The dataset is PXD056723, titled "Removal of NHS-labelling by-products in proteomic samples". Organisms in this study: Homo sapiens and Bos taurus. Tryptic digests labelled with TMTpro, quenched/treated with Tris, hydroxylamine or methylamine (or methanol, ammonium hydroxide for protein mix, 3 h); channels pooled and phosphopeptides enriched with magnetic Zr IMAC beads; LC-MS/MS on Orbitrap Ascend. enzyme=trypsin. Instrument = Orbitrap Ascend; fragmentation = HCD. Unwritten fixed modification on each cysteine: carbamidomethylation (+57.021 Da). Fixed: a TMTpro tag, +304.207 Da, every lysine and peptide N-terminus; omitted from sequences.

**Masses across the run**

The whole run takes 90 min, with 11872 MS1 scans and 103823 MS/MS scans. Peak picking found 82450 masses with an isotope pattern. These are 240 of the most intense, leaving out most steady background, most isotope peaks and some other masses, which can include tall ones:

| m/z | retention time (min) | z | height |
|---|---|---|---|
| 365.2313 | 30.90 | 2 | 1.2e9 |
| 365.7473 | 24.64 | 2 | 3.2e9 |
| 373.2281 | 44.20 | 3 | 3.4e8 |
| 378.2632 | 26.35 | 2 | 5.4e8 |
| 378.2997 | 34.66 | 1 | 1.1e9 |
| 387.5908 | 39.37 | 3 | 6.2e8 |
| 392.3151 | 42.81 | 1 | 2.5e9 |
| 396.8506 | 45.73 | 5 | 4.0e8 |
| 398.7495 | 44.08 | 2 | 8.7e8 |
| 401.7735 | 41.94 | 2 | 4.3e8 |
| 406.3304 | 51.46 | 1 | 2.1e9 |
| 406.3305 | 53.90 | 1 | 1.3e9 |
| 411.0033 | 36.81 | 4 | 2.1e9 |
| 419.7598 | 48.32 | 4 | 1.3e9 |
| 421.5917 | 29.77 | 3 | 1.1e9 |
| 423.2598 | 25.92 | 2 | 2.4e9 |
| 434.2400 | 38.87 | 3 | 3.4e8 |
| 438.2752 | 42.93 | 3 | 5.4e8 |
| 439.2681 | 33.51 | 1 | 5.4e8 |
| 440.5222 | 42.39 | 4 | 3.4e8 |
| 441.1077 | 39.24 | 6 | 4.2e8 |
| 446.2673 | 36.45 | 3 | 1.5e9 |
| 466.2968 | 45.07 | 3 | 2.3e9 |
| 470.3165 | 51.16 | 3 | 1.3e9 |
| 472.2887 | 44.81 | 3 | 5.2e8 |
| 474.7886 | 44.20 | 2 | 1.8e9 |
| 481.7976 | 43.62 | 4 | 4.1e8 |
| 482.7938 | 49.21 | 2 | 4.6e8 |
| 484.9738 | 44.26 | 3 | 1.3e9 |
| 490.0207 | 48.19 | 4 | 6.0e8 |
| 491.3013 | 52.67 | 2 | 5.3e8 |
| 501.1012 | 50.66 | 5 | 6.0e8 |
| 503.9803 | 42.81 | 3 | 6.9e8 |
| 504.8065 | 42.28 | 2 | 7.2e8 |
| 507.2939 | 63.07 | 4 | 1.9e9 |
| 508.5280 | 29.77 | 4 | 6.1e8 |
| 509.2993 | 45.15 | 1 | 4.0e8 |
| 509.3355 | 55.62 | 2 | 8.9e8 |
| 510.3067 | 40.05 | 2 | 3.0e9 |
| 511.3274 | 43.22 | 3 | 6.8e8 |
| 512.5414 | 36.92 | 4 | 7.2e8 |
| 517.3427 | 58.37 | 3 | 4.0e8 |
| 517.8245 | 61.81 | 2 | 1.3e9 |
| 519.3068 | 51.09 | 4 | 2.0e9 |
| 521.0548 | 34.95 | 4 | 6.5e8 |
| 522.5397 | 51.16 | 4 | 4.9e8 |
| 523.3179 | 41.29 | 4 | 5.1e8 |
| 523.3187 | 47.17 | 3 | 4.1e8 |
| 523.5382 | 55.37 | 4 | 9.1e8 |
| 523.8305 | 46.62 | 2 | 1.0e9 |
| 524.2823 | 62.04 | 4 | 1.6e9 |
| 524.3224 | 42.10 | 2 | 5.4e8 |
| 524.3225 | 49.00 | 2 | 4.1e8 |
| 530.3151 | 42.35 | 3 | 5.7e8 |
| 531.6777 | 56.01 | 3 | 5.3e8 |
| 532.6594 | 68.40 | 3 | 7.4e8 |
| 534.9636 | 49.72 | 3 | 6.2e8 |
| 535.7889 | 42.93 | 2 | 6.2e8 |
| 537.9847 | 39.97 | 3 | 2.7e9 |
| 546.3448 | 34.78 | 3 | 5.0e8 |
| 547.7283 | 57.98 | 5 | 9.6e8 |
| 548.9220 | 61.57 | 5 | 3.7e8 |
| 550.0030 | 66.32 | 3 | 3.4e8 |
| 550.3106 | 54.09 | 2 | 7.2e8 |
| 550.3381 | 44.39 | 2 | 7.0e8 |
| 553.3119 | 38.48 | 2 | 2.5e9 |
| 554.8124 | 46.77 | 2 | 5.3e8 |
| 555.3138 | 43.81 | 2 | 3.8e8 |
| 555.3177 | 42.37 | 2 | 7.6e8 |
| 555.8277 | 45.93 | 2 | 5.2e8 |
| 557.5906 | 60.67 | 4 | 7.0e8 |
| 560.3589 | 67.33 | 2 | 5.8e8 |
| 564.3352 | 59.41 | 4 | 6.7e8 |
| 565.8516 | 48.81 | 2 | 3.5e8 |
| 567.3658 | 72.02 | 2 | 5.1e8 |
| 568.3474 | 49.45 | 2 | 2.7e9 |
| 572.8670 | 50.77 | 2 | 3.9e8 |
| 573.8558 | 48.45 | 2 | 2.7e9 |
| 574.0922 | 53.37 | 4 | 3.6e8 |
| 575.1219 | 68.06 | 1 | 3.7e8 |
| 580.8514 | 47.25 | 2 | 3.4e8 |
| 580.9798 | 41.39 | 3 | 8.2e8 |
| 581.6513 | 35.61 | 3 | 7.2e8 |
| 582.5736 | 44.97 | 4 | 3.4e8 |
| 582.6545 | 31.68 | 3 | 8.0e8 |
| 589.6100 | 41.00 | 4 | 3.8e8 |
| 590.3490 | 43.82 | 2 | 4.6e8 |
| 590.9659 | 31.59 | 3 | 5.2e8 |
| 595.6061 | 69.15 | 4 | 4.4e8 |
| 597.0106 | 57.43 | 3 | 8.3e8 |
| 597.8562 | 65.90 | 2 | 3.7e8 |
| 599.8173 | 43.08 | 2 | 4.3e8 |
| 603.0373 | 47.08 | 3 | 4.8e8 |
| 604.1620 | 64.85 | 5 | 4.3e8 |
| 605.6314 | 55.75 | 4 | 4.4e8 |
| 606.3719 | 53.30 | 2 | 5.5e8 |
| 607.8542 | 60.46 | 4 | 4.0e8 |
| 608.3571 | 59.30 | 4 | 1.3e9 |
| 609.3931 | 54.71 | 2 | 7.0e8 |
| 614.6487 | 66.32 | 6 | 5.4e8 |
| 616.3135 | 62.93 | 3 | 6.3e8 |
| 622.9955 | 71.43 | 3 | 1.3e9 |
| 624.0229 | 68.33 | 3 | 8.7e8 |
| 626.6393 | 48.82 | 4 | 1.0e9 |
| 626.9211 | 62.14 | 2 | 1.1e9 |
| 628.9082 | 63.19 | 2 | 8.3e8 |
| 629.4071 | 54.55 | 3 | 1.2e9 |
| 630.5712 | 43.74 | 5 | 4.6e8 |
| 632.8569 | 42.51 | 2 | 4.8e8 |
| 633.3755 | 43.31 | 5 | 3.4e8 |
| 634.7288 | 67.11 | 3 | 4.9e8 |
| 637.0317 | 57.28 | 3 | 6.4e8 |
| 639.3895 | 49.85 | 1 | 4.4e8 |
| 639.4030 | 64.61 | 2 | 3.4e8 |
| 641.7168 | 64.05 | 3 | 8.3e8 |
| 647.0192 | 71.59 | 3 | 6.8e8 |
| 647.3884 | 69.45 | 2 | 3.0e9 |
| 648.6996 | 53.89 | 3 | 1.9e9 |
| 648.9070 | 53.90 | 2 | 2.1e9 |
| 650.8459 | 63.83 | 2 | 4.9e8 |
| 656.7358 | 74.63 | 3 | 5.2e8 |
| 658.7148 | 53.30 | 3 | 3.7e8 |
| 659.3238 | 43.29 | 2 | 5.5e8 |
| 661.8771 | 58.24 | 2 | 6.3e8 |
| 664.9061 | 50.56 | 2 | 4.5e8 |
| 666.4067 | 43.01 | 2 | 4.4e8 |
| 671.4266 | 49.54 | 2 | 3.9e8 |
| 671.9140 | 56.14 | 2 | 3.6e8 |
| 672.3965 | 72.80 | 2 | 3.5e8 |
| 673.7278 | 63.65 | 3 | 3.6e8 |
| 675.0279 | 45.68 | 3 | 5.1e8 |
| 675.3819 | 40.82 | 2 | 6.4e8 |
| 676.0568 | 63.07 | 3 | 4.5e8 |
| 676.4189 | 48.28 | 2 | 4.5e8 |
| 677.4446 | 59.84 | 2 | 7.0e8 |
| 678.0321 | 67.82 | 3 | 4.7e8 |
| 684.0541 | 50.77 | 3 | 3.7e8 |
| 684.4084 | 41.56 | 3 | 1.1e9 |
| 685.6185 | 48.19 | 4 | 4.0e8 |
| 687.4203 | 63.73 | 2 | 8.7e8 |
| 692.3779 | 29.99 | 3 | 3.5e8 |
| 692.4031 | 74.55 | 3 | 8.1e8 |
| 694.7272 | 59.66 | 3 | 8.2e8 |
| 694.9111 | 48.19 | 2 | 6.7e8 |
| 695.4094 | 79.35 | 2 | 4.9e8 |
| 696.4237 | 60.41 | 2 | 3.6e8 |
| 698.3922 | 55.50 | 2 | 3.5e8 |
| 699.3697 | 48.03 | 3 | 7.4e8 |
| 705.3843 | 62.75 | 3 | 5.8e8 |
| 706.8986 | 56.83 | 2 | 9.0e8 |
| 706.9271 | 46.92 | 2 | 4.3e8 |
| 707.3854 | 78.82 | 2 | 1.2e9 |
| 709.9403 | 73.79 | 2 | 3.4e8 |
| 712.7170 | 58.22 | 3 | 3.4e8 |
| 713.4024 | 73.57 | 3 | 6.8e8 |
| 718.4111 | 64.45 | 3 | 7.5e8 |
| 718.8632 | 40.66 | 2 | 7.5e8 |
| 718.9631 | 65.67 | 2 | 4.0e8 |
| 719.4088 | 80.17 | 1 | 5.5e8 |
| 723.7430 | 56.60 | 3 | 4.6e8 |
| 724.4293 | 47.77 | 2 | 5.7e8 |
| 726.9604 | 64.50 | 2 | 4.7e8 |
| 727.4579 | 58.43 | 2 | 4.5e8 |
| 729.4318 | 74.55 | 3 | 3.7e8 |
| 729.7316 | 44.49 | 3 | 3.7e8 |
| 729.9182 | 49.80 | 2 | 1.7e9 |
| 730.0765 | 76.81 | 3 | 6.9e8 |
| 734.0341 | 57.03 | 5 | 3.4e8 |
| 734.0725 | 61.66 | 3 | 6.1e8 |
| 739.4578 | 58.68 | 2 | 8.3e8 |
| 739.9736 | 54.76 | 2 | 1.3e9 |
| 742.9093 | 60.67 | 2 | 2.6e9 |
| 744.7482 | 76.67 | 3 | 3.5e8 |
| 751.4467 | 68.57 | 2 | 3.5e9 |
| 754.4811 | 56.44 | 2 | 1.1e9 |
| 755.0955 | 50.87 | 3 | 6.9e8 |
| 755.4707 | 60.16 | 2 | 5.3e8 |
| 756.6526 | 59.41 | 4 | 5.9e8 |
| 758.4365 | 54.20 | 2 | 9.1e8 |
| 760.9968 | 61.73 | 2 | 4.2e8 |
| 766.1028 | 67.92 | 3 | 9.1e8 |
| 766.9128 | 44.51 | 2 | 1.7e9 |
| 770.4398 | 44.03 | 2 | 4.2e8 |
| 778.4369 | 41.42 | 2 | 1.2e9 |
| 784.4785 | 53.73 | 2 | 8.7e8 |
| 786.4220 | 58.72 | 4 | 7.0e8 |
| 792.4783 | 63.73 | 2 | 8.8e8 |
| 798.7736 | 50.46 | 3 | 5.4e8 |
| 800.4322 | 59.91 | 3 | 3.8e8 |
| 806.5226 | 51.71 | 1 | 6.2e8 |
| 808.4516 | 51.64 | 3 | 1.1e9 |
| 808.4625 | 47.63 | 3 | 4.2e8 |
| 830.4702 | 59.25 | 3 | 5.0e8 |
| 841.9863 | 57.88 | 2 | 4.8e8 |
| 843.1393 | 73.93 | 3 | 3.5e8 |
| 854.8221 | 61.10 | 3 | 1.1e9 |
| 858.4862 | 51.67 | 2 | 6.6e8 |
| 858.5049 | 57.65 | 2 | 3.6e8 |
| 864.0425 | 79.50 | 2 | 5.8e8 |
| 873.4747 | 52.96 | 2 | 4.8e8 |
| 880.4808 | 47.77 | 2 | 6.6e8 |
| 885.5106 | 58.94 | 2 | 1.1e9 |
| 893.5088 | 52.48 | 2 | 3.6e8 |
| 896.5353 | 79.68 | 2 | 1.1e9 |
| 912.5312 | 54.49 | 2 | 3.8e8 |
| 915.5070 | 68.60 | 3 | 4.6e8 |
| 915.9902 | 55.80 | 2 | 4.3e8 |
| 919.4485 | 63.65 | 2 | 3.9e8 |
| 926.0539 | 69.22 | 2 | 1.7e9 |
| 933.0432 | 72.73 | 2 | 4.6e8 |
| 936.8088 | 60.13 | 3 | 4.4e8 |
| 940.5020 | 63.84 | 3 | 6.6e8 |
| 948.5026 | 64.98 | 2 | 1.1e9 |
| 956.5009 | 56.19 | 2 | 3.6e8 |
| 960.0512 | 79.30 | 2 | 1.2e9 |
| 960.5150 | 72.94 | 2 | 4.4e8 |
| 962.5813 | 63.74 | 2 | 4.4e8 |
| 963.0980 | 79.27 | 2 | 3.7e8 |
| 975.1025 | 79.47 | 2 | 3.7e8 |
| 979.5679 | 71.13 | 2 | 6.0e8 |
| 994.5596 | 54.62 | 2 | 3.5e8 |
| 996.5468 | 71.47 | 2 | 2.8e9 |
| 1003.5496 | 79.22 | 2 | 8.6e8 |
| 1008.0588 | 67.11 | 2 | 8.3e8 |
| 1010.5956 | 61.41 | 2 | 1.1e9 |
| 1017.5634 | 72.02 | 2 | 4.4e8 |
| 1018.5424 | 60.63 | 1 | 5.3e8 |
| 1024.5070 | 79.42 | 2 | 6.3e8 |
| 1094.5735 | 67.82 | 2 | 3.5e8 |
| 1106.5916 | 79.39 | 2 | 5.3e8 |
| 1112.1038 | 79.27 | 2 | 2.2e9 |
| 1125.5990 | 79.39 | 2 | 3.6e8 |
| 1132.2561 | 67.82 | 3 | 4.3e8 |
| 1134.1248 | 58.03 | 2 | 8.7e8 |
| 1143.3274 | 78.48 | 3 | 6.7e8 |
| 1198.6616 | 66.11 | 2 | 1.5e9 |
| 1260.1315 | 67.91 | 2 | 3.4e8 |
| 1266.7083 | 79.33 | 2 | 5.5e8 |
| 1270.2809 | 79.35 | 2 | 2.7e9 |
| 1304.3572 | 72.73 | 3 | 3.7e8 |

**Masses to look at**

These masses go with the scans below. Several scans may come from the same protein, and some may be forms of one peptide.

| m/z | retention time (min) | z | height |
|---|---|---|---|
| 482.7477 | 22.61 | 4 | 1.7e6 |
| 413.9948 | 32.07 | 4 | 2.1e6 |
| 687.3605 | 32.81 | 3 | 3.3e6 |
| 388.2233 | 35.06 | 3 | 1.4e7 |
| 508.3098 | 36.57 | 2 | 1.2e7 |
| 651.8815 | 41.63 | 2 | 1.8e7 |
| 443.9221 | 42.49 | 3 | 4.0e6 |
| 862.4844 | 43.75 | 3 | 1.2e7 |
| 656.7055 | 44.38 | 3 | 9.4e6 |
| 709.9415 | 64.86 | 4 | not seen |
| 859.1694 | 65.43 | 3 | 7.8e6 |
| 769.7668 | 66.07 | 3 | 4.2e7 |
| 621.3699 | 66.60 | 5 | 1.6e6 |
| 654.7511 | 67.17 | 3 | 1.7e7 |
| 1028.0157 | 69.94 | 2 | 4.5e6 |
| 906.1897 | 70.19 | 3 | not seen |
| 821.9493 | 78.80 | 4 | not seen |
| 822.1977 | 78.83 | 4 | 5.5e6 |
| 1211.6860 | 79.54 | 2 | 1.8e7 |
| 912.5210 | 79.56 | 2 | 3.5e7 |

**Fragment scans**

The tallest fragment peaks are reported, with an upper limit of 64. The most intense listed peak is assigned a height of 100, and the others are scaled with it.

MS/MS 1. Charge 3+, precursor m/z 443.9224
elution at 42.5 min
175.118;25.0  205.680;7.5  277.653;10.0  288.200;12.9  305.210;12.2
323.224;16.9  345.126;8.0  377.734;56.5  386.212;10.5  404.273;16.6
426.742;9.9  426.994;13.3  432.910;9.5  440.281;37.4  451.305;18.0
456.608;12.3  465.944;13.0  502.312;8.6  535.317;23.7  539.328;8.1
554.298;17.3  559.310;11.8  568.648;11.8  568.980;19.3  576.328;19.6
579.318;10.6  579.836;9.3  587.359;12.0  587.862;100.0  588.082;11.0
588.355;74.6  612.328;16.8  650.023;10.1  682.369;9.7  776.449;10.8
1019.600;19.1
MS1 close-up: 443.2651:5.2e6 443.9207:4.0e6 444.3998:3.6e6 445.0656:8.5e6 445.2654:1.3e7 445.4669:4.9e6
Proposed sequence: VMLQHELR (prob. 85%) or none of these (prob. 15%)
Interpreted peaks:
  175.118 y1
  277.653 y4 2+
  288.200 y2
  305.210 tag ion
  535.317 b2
  554.298 y4

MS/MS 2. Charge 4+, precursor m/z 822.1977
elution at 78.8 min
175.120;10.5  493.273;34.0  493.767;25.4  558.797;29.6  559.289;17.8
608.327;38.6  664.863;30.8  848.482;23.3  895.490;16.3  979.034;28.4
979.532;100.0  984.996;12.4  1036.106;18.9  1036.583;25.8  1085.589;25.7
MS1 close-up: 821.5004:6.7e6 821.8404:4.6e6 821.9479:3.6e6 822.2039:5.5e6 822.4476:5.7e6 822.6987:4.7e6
Proposed sequence: GLMELHMVLPAPDTDEKNGLNLLR isolated at M+1 (prob. 65%) or GLMELHMVLPAPDTDEKN[+0.9840]GLNLLR (prob. 20%) or GLMELHMVLPAPDTDEKNGLN[+0.9840]LLR (prob. 5%)
A deamidated peptide is hard to tell from a heavier isotope of the unmodified one.
Interpreted peaks under the best match:
  175.120 y1
  493.273 b6 2+
  558.797 b7 2+
  608.327 b8 2+
  664.863 b9 2+
  848.482 b5
  979.034 y15 2+
  979.532 y15 2+ M+1

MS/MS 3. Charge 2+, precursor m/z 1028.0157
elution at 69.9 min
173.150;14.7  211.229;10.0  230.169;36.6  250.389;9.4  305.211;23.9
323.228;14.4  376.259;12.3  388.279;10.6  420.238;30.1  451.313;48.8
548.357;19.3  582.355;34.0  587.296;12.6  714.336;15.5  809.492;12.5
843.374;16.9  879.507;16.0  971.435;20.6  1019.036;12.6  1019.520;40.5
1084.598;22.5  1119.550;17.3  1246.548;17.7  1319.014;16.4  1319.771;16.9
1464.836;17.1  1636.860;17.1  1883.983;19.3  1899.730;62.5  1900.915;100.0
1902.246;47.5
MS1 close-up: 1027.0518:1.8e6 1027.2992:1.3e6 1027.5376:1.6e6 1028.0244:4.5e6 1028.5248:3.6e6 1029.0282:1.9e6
Proposed sequence: DMYEQFQNIMK (prob. 99%)
Interpreted peaks:
  305.211 tag ion
  420.238 b1
  451.313 y1
  582.355 y2
  714.336 b3
  809.492 y4
  843.374 b4
  971.435 b5
  1019.520 p-NH3 2+
  1084.598 y6
  1246.548 b7

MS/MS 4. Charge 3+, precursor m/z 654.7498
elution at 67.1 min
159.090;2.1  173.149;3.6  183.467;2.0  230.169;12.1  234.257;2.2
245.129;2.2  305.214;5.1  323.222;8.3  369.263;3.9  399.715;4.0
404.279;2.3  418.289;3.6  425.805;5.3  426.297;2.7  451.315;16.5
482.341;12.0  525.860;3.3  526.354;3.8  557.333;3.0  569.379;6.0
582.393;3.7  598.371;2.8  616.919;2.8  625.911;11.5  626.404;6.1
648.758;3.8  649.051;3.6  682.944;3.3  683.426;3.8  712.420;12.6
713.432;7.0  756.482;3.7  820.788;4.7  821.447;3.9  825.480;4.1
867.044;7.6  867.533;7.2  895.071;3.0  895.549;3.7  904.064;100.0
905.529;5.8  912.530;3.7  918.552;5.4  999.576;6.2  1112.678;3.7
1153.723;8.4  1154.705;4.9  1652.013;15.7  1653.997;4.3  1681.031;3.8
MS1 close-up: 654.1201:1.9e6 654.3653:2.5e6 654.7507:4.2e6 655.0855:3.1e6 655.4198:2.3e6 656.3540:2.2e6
Proposed sequence: KLLSSLGGFK (prob. 99%)
Interpreted peaks:
  305.214 tag ion
  369.263 b1 2+
  425.805 b2 2+
  451.315 y1
  482.341 b3 2+
  525.860 b4 2+
  569.379 b5 2+
  616.919 b6-H2O 2+
  625.911 b6 2+
  648.758 p-H2O 3+
  682.944 b8 2+
  712.420 y4
  756.482 b9 2+
  912.530 y6
  999.576 y7
  1112.678 y8

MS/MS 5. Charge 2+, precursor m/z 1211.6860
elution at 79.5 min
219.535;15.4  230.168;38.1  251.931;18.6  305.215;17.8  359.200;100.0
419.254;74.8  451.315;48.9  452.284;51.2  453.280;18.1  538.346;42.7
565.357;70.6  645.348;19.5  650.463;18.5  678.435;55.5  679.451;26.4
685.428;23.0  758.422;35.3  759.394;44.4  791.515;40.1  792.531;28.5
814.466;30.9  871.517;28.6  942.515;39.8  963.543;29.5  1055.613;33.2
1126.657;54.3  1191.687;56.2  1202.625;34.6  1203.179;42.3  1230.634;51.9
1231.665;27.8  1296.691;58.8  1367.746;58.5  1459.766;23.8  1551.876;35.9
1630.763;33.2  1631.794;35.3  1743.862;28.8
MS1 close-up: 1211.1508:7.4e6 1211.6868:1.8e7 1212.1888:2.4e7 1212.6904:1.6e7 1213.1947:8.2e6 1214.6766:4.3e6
Proposed sequence: NPEILAIAPVLLDALTDPSR (prob. 90%)
Interpreted peaks:
  359.200 y3
  419.254 b1
  645.348 b3
  758.422 b4
  759.394 y7
  871.517 b5
  1126.657 b8
  1203.179 p-NH3 2+
  1296.691 y12
  1367.746 y13
  1551.876 y15

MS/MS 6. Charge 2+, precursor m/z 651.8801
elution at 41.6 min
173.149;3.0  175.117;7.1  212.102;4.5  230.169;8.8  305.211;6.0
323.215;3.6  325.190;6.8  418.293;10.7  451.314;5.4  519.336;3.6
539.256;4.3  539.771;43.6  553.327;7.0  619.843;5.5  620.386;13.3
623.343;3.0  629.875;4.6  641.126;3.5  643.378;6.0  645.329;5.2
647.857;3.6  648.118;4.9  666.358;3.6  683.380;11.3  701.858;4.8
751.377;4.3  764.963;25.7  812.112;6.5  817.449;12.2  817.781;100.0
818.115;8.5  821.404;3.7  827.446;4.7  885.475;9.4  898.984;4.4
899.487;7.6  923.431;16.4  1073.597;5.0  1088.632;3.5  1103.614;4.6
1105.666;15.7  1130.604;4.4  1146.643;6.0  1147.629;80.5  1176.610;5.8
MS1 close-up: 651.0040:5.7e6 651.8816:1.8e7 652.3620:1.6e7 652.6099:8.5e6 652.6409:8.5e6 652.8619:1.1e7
Proposed sequence: LTTPPVNTR (prob. 35%) or none of these (prob. 65%)
Interpreted peaks:
  175.117 y1
  305.211 tag ion
  418.293 b1
  519.336 b2
  620.386 b3
  643.378 p-NH3 2+
  666.358 y6-NH3
  683.380 y6
  885.475 y8

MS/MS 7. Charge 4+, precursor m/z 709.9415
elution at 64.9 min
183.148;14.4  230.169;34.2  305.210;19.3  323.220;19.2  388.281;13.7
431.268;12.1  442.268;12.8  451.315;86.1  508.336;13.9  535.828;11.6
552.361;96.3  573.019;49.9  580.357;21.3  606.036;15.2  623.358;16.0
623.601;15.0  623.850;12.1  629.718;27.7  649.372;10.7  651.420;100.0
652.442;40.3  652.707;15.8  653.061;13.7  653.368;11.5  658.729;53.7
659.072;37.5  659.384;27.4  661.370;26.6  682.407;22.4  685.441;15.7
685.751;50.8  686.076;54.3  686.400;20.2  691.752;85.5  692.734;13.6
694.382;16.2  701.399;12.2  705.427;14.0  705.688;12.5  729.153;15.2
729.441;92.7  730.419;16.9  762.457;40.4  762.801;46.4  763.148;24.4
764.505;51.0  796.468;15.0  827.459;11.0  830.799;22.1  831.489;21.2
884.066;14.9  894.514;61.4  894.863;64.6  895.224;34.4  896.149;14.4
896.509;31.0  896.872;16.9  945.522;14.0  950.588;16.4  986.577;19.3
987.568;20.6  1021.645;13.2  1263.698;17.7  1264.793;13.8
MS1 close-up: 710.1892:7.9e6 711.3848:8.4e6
Proposed sequence: AFKDKVDVASVIVTK (prob. 99%)
Interpreted peaks:
  305.210 tag ion
  451.315 y1
  535.828 b4 2+
  552.361 y2
  573.019 b7 3+
  606.036 b8 3+
  629.718 b9 3+
  651.420 y3
  658.729 b10 3+
  659.384 y10-NH3 2+
  691.752 b11 3+
  705.427 p-H2O 4+
  705.688 p-NH3 4+
  729.441 b12 3+
  762.457 b13 3+
  764.505 y4
  884.066 y11 2+
  987.568 b10 2+
  1021.645 y7

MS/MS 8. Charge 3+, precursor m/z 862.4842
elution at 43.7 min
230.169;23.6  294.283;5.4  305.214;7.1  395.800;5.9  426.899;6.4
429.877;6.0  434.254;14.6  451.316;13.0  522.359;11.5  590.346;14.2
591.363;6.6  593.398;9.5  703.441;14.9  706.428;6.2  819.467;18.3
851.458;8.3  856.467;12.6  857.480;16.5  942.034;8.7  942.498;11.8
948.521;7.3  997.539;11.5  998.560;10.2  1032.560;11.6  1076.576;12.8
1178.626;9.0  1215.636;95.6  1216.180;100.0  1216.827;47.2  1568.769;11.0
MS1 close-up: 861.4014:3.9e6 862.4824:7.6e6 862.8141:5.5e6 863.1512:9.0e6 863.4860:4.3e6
Proposed sequence: EGVLTGSPEQKEEAAK (prob. 99%)
Interpreted peaks:
  305.214 tag ion
  434.254 b1
  451.316 y1
  522.359 y2
  590.346 b3
  593.398 y3
  703.441 b4
  706.428 y7 2+
  819.467 y9 2+
  942.034 y12 2+
  948.521 b7
  998.560 y13 2+
  1032.560 b14 2+

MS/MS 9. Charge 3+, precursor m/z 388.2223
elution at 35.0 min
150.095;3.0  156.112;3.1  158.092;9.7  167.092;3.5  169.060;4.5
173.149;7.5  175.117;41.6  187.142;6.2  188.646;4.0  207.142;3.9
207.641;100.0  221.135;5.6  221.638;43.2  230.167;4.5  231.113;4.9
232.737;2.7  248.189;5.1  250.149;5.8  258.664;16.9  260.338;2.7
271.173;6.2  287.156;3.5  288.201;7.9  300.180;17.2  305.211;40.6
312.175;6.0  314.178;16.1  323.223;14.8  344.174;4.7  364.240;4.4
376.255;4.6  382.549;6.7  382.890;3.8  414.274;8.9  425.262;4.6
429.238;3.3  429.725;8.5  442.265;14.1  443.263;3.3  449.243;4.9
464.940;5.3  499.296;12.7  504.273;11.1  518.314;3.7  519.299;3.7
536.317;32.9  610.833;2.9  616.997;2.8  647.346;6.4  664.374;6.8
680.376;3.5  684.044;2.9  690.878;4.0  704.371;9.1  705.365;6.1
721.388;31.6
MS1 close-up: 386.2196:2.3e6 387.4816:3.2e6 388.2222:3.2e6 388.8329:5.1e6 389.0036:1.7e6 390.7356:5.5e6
Proposed sequence: HGQFTLR (prob. 98%)
Interpreted peaks:
  158.092 y1-NH3
  175.117 y1
  221.638 b1 2+
  250.149 b2 2+
  271.173 y2-NH3
  288.201 y2
  305.211 tag ion
  314.178 b3 2+
  382.549 p-NH3 3+
  414.274 a1
  429.238 b5-H2O 2+
  429.725 b5-NH3 2+
  442.265 b1
  499.296 b2
  518.314 y4-H2O
  536.317 y4
  647.346 y5-NH3
  664.374 y5
  704.371 y6-NH3
  721.388 y6

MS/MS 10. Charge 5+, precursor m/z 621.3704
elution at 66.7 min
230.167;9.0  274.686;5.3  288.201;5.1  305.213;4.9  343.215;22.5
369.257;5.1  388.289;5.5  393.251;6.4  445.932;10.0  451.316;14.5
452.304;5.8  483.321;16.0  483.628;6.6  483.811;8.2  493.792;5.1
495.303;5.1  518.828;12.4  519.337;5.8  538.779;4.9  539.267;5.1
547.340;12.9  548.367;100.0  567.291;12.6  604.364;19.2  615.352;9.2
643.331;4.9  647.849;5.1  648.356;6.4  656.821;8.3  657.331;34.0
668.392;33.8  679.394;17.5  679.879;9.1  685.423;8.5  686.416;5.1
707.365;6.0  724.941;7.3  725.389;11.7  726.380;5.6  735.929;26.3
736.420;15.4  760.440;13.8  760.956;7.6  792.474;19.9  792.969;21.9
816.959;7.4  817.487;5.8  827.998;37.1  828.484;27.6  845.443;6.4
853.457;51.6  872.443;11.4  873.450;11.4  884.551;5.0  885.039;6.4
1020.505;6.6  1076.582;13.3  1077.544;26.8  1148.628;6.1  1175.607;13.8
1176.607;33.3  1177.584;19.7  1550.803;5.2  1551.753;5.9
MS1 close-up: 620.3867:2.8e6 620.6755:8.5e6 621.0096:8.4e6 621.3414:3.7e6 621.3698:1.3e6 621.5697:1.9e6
Proposed sequence: KLDAGNQLALIEELHKEIR (prob. 99%)
Interpreted peaks:
  288.201 y2
  305.213 tag ion
  369.257 b1 2+
  483.321 b3 2+
  518.828 b4 2+
  547.340 b5 2+
  604.364 b6 2+
  668.392 b7 2+
  679.394 y8 2+
  724.941 b8 2+
  735.929 y9 2+
  760.440 b9 2+
  792.474 y10 2+
  792.969 y10 2+ M+1
  827.998 y11 2+
  884.551 y12 2+

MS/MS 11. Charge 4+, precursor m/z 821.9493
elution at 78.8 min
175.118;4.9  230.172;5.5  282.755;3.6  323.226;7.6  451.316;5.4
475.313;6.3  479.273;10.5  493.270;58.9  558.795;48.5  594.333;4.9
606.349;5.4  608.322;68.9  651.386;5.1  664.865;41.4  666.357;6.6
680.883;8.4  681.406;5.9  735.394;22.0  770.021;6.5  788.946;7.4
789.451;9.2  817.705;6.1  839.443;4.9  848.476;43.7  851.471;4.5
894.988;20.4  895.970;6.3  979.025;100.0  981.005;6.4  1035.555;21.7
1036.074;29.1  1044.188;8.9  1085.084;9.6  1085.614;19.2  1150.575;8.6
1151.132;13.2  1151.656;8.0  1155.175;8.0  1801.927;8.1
Proposed sequence: GLMELHMVLPAPDTDEKNGLNLLR (prob. 90%)
Interpreted peaks:
  175.118 y1
  475.313 b2
  493.270 b6 2+
  558.795 b7 2+
  606.349 b3
  608.322 b8 2+
  664.865 b9 2+
  735.394 b4
  788.946 y11 2+
  789.451 y11 2+ M+1
  848.476 b5
  894.988 y13 2+
  979.025 y15 2+
  1035.555 y16 2+

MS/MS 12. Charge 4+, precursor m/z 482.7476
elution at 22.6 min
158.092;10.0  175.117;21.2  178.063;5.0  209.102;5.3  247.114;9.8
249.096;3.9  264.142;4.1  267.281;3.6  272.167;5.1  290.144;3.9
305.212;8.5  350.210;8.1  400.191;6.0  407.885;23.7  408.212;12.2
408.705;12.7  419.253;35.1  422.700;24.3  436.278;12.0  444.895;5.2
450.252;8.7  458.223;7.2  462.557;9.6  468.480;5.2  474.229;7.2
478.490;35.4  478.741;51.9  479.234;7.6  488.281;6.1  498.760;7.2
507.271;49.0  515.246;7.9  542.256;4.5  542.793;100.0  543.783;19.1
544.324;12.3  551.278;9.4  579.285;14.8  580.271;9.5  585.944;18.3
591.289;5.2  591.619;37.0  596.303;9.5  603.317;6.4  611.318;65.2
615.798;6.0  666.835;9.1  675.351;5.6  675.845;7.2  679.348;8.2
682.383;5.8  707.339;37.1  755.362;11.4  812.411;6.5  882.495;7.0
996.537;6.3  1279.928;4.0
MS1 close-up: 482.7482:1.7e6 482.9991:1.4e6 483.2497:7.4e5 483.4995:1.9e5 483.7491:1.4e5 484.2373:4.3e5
Proposed sequence: NCQHANAERPTVAR (prob. 99%)
Interpreted peaks:
  158.092 y1-NH3
  175.117 y1
  209.102 int. HA
  272.167 y5 2+
  305.212 tag ion
  350.210 y6 2+
  407.885 y11 3+
  419.253 b1
  422.700 b4 2+
  450.252 y8 2+
  458.223 b5 2+
  462.557 b9 3+
  478.490 p-NH3 4+
  478.741 p-NH3 4+ M+1
  498.760 y9-NH3 2+
  507.271 y9 2+
  515.246 b6 2+
  542.256 b7-NH3 2+
  542.793 y10 2+
  551.278 a2
  579.285 b2
  611.318 y11 2+
  666.835 y12-NH3 2+
  675.351 y12 2+
  679.348 a3
  682.383 y6-NH3
  707.339 b3
  755.362 y13 2+

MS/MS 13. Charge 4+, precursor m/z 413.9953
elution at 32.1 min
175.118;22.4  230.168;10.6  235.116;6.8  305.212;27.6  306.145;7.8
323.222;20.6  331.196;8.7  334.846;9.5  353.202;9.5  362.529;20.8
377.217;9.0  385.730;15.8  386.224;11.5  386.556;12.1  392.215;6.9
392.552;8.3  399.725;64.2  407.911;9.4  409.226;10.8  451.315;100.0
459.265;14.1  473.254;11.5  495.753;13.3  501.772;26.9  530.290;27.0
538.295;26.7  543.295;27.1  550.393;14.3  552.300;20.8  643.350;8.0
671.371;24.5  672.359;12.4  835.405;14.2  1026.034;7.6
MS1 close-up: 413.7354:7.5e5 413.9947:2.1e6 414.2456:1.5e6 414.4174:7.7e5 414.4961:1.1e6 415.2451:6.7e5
Proposed sequence: AREHFGTVK (prob. 98%)
Interpreted peaks:
  305.212 tag ion
  306.145 int. FGT
  331.196 b3 2+
  334.846 b6 3+
  399.725 b4 2+
  451.315 y1
  473.254 b5 2+
  501.772 b6 2+
  543.295 b7-H2O 2+
  550.393 y2
  552.300 b7 2+

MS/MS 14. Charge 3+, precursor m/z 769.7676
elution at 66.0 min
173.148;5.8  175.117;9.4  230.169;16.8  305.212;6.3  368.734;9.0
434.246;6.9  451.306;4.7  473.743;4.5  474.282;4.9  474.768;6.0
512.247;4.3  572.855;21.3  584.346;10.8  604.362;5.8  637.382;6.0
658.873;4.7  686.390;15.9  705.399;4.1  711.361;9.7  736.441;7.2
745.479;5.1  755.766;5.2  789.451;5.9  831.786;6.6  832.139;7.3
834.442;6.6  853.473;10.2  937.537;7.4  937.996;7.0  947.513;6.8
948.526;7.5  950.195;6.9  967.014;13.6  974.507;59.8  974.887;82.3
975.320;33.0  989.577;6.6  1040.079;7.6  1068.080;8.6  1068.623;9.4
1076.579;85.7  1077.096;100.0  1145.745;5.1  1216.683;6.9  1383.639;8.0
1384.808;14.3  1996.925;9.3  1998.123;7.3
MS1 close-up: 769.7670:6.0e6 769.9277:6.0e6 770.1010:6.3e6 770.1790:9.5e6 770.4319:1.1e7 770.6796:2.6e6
Proposed sequence: EAVTEILGIEPDREK (prob. 90%)
Interpreted peaks:
  305.212 tag ion
  368.734 y3 2+
  434.246 b1
  451.306 y1
  474.768 y5 2+
  604.362 b3
  705.399 b4
  736.441 y3
  834.442 b5
  937.537 y14 2+
  947.513 b6
  948.526 y5

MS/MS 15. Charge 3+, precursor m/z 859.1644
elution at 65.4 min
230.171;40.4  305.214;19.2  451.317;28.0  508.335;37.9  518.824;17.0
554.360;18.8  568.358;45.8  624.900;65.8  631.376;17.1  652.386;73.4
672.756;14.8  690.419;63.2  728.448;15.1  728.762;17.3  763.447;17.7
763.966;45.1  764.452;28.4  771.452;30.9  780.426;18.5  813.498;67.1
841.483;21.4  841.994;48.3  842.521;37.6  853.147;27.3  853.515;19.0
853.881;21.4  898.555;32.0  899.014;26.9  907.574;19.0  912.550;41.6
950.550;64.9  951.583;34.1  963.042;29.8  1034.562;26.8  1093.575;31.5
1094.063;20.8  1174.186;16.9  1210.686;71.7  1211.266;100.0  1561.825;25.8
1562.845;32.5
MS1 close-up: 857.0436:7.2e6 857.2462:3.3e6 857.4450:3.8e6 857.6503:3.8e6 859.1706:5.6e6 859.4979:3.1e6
Proposed sequence: GKQNVIMFVGLQGSGK (prob. 90%)
Interpreted peaks:
  305.214 tag ion
  451.317 y1
  508.335 y2
  518.824 b4 2+
  568.358 b5 2+
  624.900 b6 2+
  652.386 y4
  690.419 b7 2+
  763.966 b8 2+
  813.498 b9 2+
  841.994 b10 2+
  853.515 p-NH3 3+
  898.555 b11 2+
  950.550 y7

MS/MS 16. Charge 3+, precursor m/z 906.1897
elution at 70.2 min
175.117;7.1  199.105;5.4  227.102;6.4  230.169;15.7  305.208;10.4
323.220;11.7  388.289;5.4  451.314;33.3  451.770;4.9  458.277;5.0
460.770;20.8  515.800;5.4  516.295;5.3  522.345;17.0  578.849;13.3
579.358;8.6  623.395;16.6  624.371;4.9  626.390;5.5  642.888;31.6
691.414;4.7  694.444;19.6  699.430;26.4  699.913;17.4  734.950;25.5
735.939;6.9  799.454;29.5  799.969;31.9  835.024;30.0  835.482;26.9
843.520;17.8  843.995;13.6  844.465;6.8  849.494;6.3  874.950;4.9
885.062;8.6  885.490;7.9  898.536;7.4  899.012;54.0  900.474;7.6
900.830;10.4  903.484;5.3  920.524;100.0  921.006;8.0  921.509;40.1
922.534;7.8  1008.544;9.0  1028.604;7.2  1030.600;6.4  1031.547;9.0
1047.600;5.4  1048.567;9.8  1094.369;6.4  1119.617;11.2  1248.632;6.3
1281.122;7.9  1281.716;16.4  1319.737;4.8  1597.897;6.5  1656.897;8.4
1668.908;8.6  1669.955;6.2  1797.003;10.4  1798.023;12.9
Proposed sequence: RALQAAIQQLAEAQPEATAK (prob. 99%)
Interpreted peaks:
  199.105 int. PE-CO
  227.102 int. PE
  323.220 b3 2+
  451.314 y1
  451.770 y6-H2O 2+
  458.277 b6 2+
  460.770 y6 2+
  515.800 y7-H2O 2+
  516.295 y7-NH3 2+
  522.345 y2
  578.849 b8 2+
  623.395 y3
  642.888 b9 2+
  694.444 y4
  699.430 b10 2+
  734.950 b11 2+
  799.454 b12 2+
  898.536 b6-NH3
  899.012 b14 2+
  920.524 y6
  1030.600 y7-H2O
  1031.547 y7-NH3
  1047.600 b17 2+
  1048.567 y7
  1119.617 y8
  1319.737 y10
  1597.897 b12
  1797.003 b14

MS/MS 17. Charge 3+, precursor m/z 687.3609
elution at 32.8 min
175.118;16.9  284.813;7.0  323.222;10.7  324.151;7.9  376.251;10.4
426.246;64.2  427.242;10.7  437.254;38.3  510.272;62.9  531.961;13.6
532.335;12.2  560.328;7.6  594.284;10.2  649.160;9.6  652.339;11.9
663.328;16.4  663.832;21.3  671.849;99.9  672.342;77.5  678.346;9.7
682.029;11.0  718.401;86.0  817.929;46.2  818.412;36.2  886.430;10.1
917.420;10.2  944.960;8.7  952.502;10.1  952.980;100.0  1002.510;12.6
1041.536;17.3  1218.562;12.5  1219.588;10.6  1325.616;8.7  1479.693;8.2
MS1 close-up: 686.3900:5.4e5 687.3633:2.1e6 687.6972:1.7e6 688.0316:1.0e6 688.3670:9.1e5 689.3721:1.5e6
Proposed sequence: AGVGEPPEPGGRPEPGPR (prob. 90%)
Interpreted peaks:
  175.118 y1
  376.251 b1
  426.246 y4
  510.272 y10 2+
  532.335 b3
  652.339 y6
  663.328 y13-NH3 2+
  663.832 y13-NH3 2+ M+1
  671.849 y13 2+
  718.401 b5
  817.929 b14 2+
  1002.510 y10-NH3
  1041.536 b8

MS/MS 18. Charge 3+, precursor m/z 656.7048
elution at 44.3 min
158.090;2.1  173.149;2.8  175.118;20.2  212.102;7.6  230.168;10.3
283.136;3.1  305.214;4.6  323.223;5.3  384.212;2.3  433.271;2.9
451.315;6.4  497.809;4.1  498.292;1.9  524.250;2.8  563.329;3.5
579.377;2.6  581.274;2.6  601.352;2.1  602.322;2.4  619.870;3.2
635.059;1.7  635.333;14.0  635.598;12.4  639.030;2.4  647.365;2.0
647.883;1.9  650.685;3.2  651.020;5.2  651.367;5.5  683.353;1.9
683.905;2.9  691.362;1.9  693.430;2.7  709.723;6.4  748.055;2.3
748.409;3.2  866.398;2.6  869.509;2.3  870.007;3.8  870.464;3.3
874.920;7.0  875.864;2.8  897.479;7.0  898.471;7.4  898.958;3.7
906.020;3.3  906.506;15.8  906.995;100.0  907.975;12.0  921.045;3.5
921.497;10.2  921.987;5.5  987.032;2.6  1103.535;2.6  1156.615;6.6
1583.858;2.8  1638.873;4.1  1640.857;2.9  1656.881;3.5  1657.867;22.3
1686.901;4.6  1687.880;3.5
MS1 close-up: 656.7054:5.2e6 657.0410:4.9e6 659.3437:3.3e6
Proposed sequence: QKEMLQAQLDR (prob. 90%)
Interpreted peaks:
  158.090 y1-NH3
  175.118 y1
  305.214 tag ion
  433.271 b1
  497.809 b3 2+
  563.329 b4 2+
  602.322 y5
  619.870 b5 2+
  683.905 b6 2+
  1103.535 y9

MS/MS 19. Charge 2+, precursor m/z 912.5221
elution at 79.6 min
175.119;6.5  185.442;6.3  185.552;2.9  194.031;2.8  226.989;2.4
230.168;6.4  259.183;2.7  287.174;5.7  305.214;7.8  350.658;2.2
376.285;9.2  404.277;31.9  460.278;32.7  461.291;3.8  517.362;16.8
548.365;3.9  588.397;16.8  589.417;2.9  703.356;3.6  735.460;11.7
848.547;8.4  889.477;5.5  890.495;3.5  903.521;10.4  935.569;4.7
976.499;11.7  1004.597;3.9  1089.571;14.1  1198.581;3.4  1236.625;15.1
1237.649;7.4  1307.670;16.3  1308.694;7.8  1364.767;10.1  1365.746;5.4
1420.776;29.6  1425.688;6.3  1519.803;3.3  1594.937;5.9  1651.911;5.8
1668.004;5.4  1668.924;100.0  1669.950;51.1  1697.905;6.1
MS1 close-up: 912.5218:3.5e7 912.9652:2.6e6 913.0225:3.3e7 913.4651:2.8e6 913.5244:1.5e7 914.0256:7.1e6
Proposed sequence: VLAFLSSVAGDALTR (prob. 99%)
Interpreted peaks:
  175.119 y1
  305.214 tag ion
  376.285 a1
  404.277 b1
  460.278 y4
  517.362 b2
  588.397 b3
  703.356 y7
  735.460 b4
  848.547 b5
  889.477 y9
  903.521 p-H2O 2+
  935.569 b6
  976.499 y10
  1004.597 b7-H2O
  1089.571 y11
  1236.625 y12
  1307.670 y13
  1364.767 b11
  1420.776 y14

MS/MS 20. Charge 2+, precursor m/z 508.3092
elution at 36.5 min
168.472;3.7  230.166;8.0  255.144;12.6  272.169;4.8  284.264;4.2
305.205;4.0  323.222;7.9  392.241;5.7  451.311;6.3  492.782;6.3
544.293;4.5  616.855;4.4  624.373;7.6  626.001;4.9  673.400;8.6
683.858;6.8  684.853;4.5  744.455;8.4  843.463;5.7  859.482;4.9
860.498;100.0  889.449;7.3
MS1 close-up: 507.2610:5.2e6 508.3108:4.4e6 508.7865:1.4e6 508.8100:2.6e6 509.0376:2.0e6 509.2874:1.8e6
Proposed sequence: SPLAAPR (prob. 80%) or none of these (prob. 20%)
Interpreted peaks:
  255.144 y2-NH3
  272.169 y2
  392.241 b1
  624.373 y6
  744.455 b5

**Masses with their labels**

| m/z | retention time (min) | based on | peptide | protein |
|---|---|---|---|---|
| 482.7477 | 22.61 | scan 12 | NCQHANAERPTVAR | UTP18 |
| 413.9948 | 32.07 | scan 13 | AREHFGTVK | TSN |
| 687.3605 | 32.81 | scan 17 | AGVGEPPEPGGRPEPGPR | PSME4 |
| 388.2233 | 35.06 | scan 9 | HGQFTLR | SRP54 |
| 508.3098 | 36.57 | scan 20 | SPLAAPR (uncertain) | GCN1, if the peptide is right |
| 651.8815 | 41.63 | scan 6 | LTTPPVNTR (only a guess) | GCN1, if the peptide is right |
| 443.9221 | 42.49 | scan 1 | VMLQHELR | PSME4 |
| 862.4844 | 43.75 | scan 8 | EGVLTGSPEQKEEAAK | GCN1 |
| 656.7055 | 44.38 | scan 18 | QKEMLQAQLDR | GCN1 |
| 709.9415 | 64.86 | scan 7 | AFKDKVDVASVIVTK | SRP54 |
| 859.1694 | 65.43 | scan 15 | GKQNVIMFVGLQGSGK | SRP54 |
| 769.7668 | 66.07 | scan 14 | EAVTEILGIEPDREK | TSN |
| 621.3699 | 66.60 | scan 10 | KLDAGNQLALIEELHKEIR | GCN1 |
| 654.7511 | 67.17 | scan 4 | KLLSSLGGFK | GCN1 |
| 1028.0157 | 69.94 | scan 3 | DMYEQFQNIMK | SRP54 |
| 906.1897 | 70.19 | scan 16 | RALQAAIQQLAEAQPEATAK | GCN1 |
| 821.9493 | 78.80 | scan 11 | GLMELHMVLPAPDTDEKNGLNLLR | GCN1 |
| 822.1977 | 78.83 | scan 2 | GLMELHMVLPAPDTDEKNGLNLLR isolated at M+1 (uncertain) | GCN1 |
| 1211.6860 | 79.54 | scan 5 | NPEILAIAPVLLDALTDPSR | GCN1 |
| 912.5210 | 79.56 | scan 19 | VLAFLSSVAGDALTR | GCN1 |

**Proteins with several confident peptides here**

- Scans 1 and 17: 2 peptides of Proteasome activator complex subunit 4 (PSME4, Q14997). These scans cover residues 7-24 and 944-951 of its 1843 residues.
- Scans 2, 4, 5, 8, 10, 11, 16, 18 and 19: 8 peptides of Stalled ribosome sensor GCN1 (GCN1, Q92616). These scans cover residues 68-87, 590-599, 830-840, 1105-1128, 1571-1590, 2093-2107, 2222-2240 and 2270-2285 of its 2671 residues. Scans 6 and 20 may belong here too.
- Scans 3, 7, 9 and 15: 4 peptides of Signal recognition particle subunit SRP54 (SRP54, P61011). These scans cover residues 99-114, 235-249 and 324-341 of its 504 residues.
- Scans 13 and 14: 2 peptides of Translin (TSN, Q15631). These scans cover residues 61-69 and 117-131 of its 228 residues.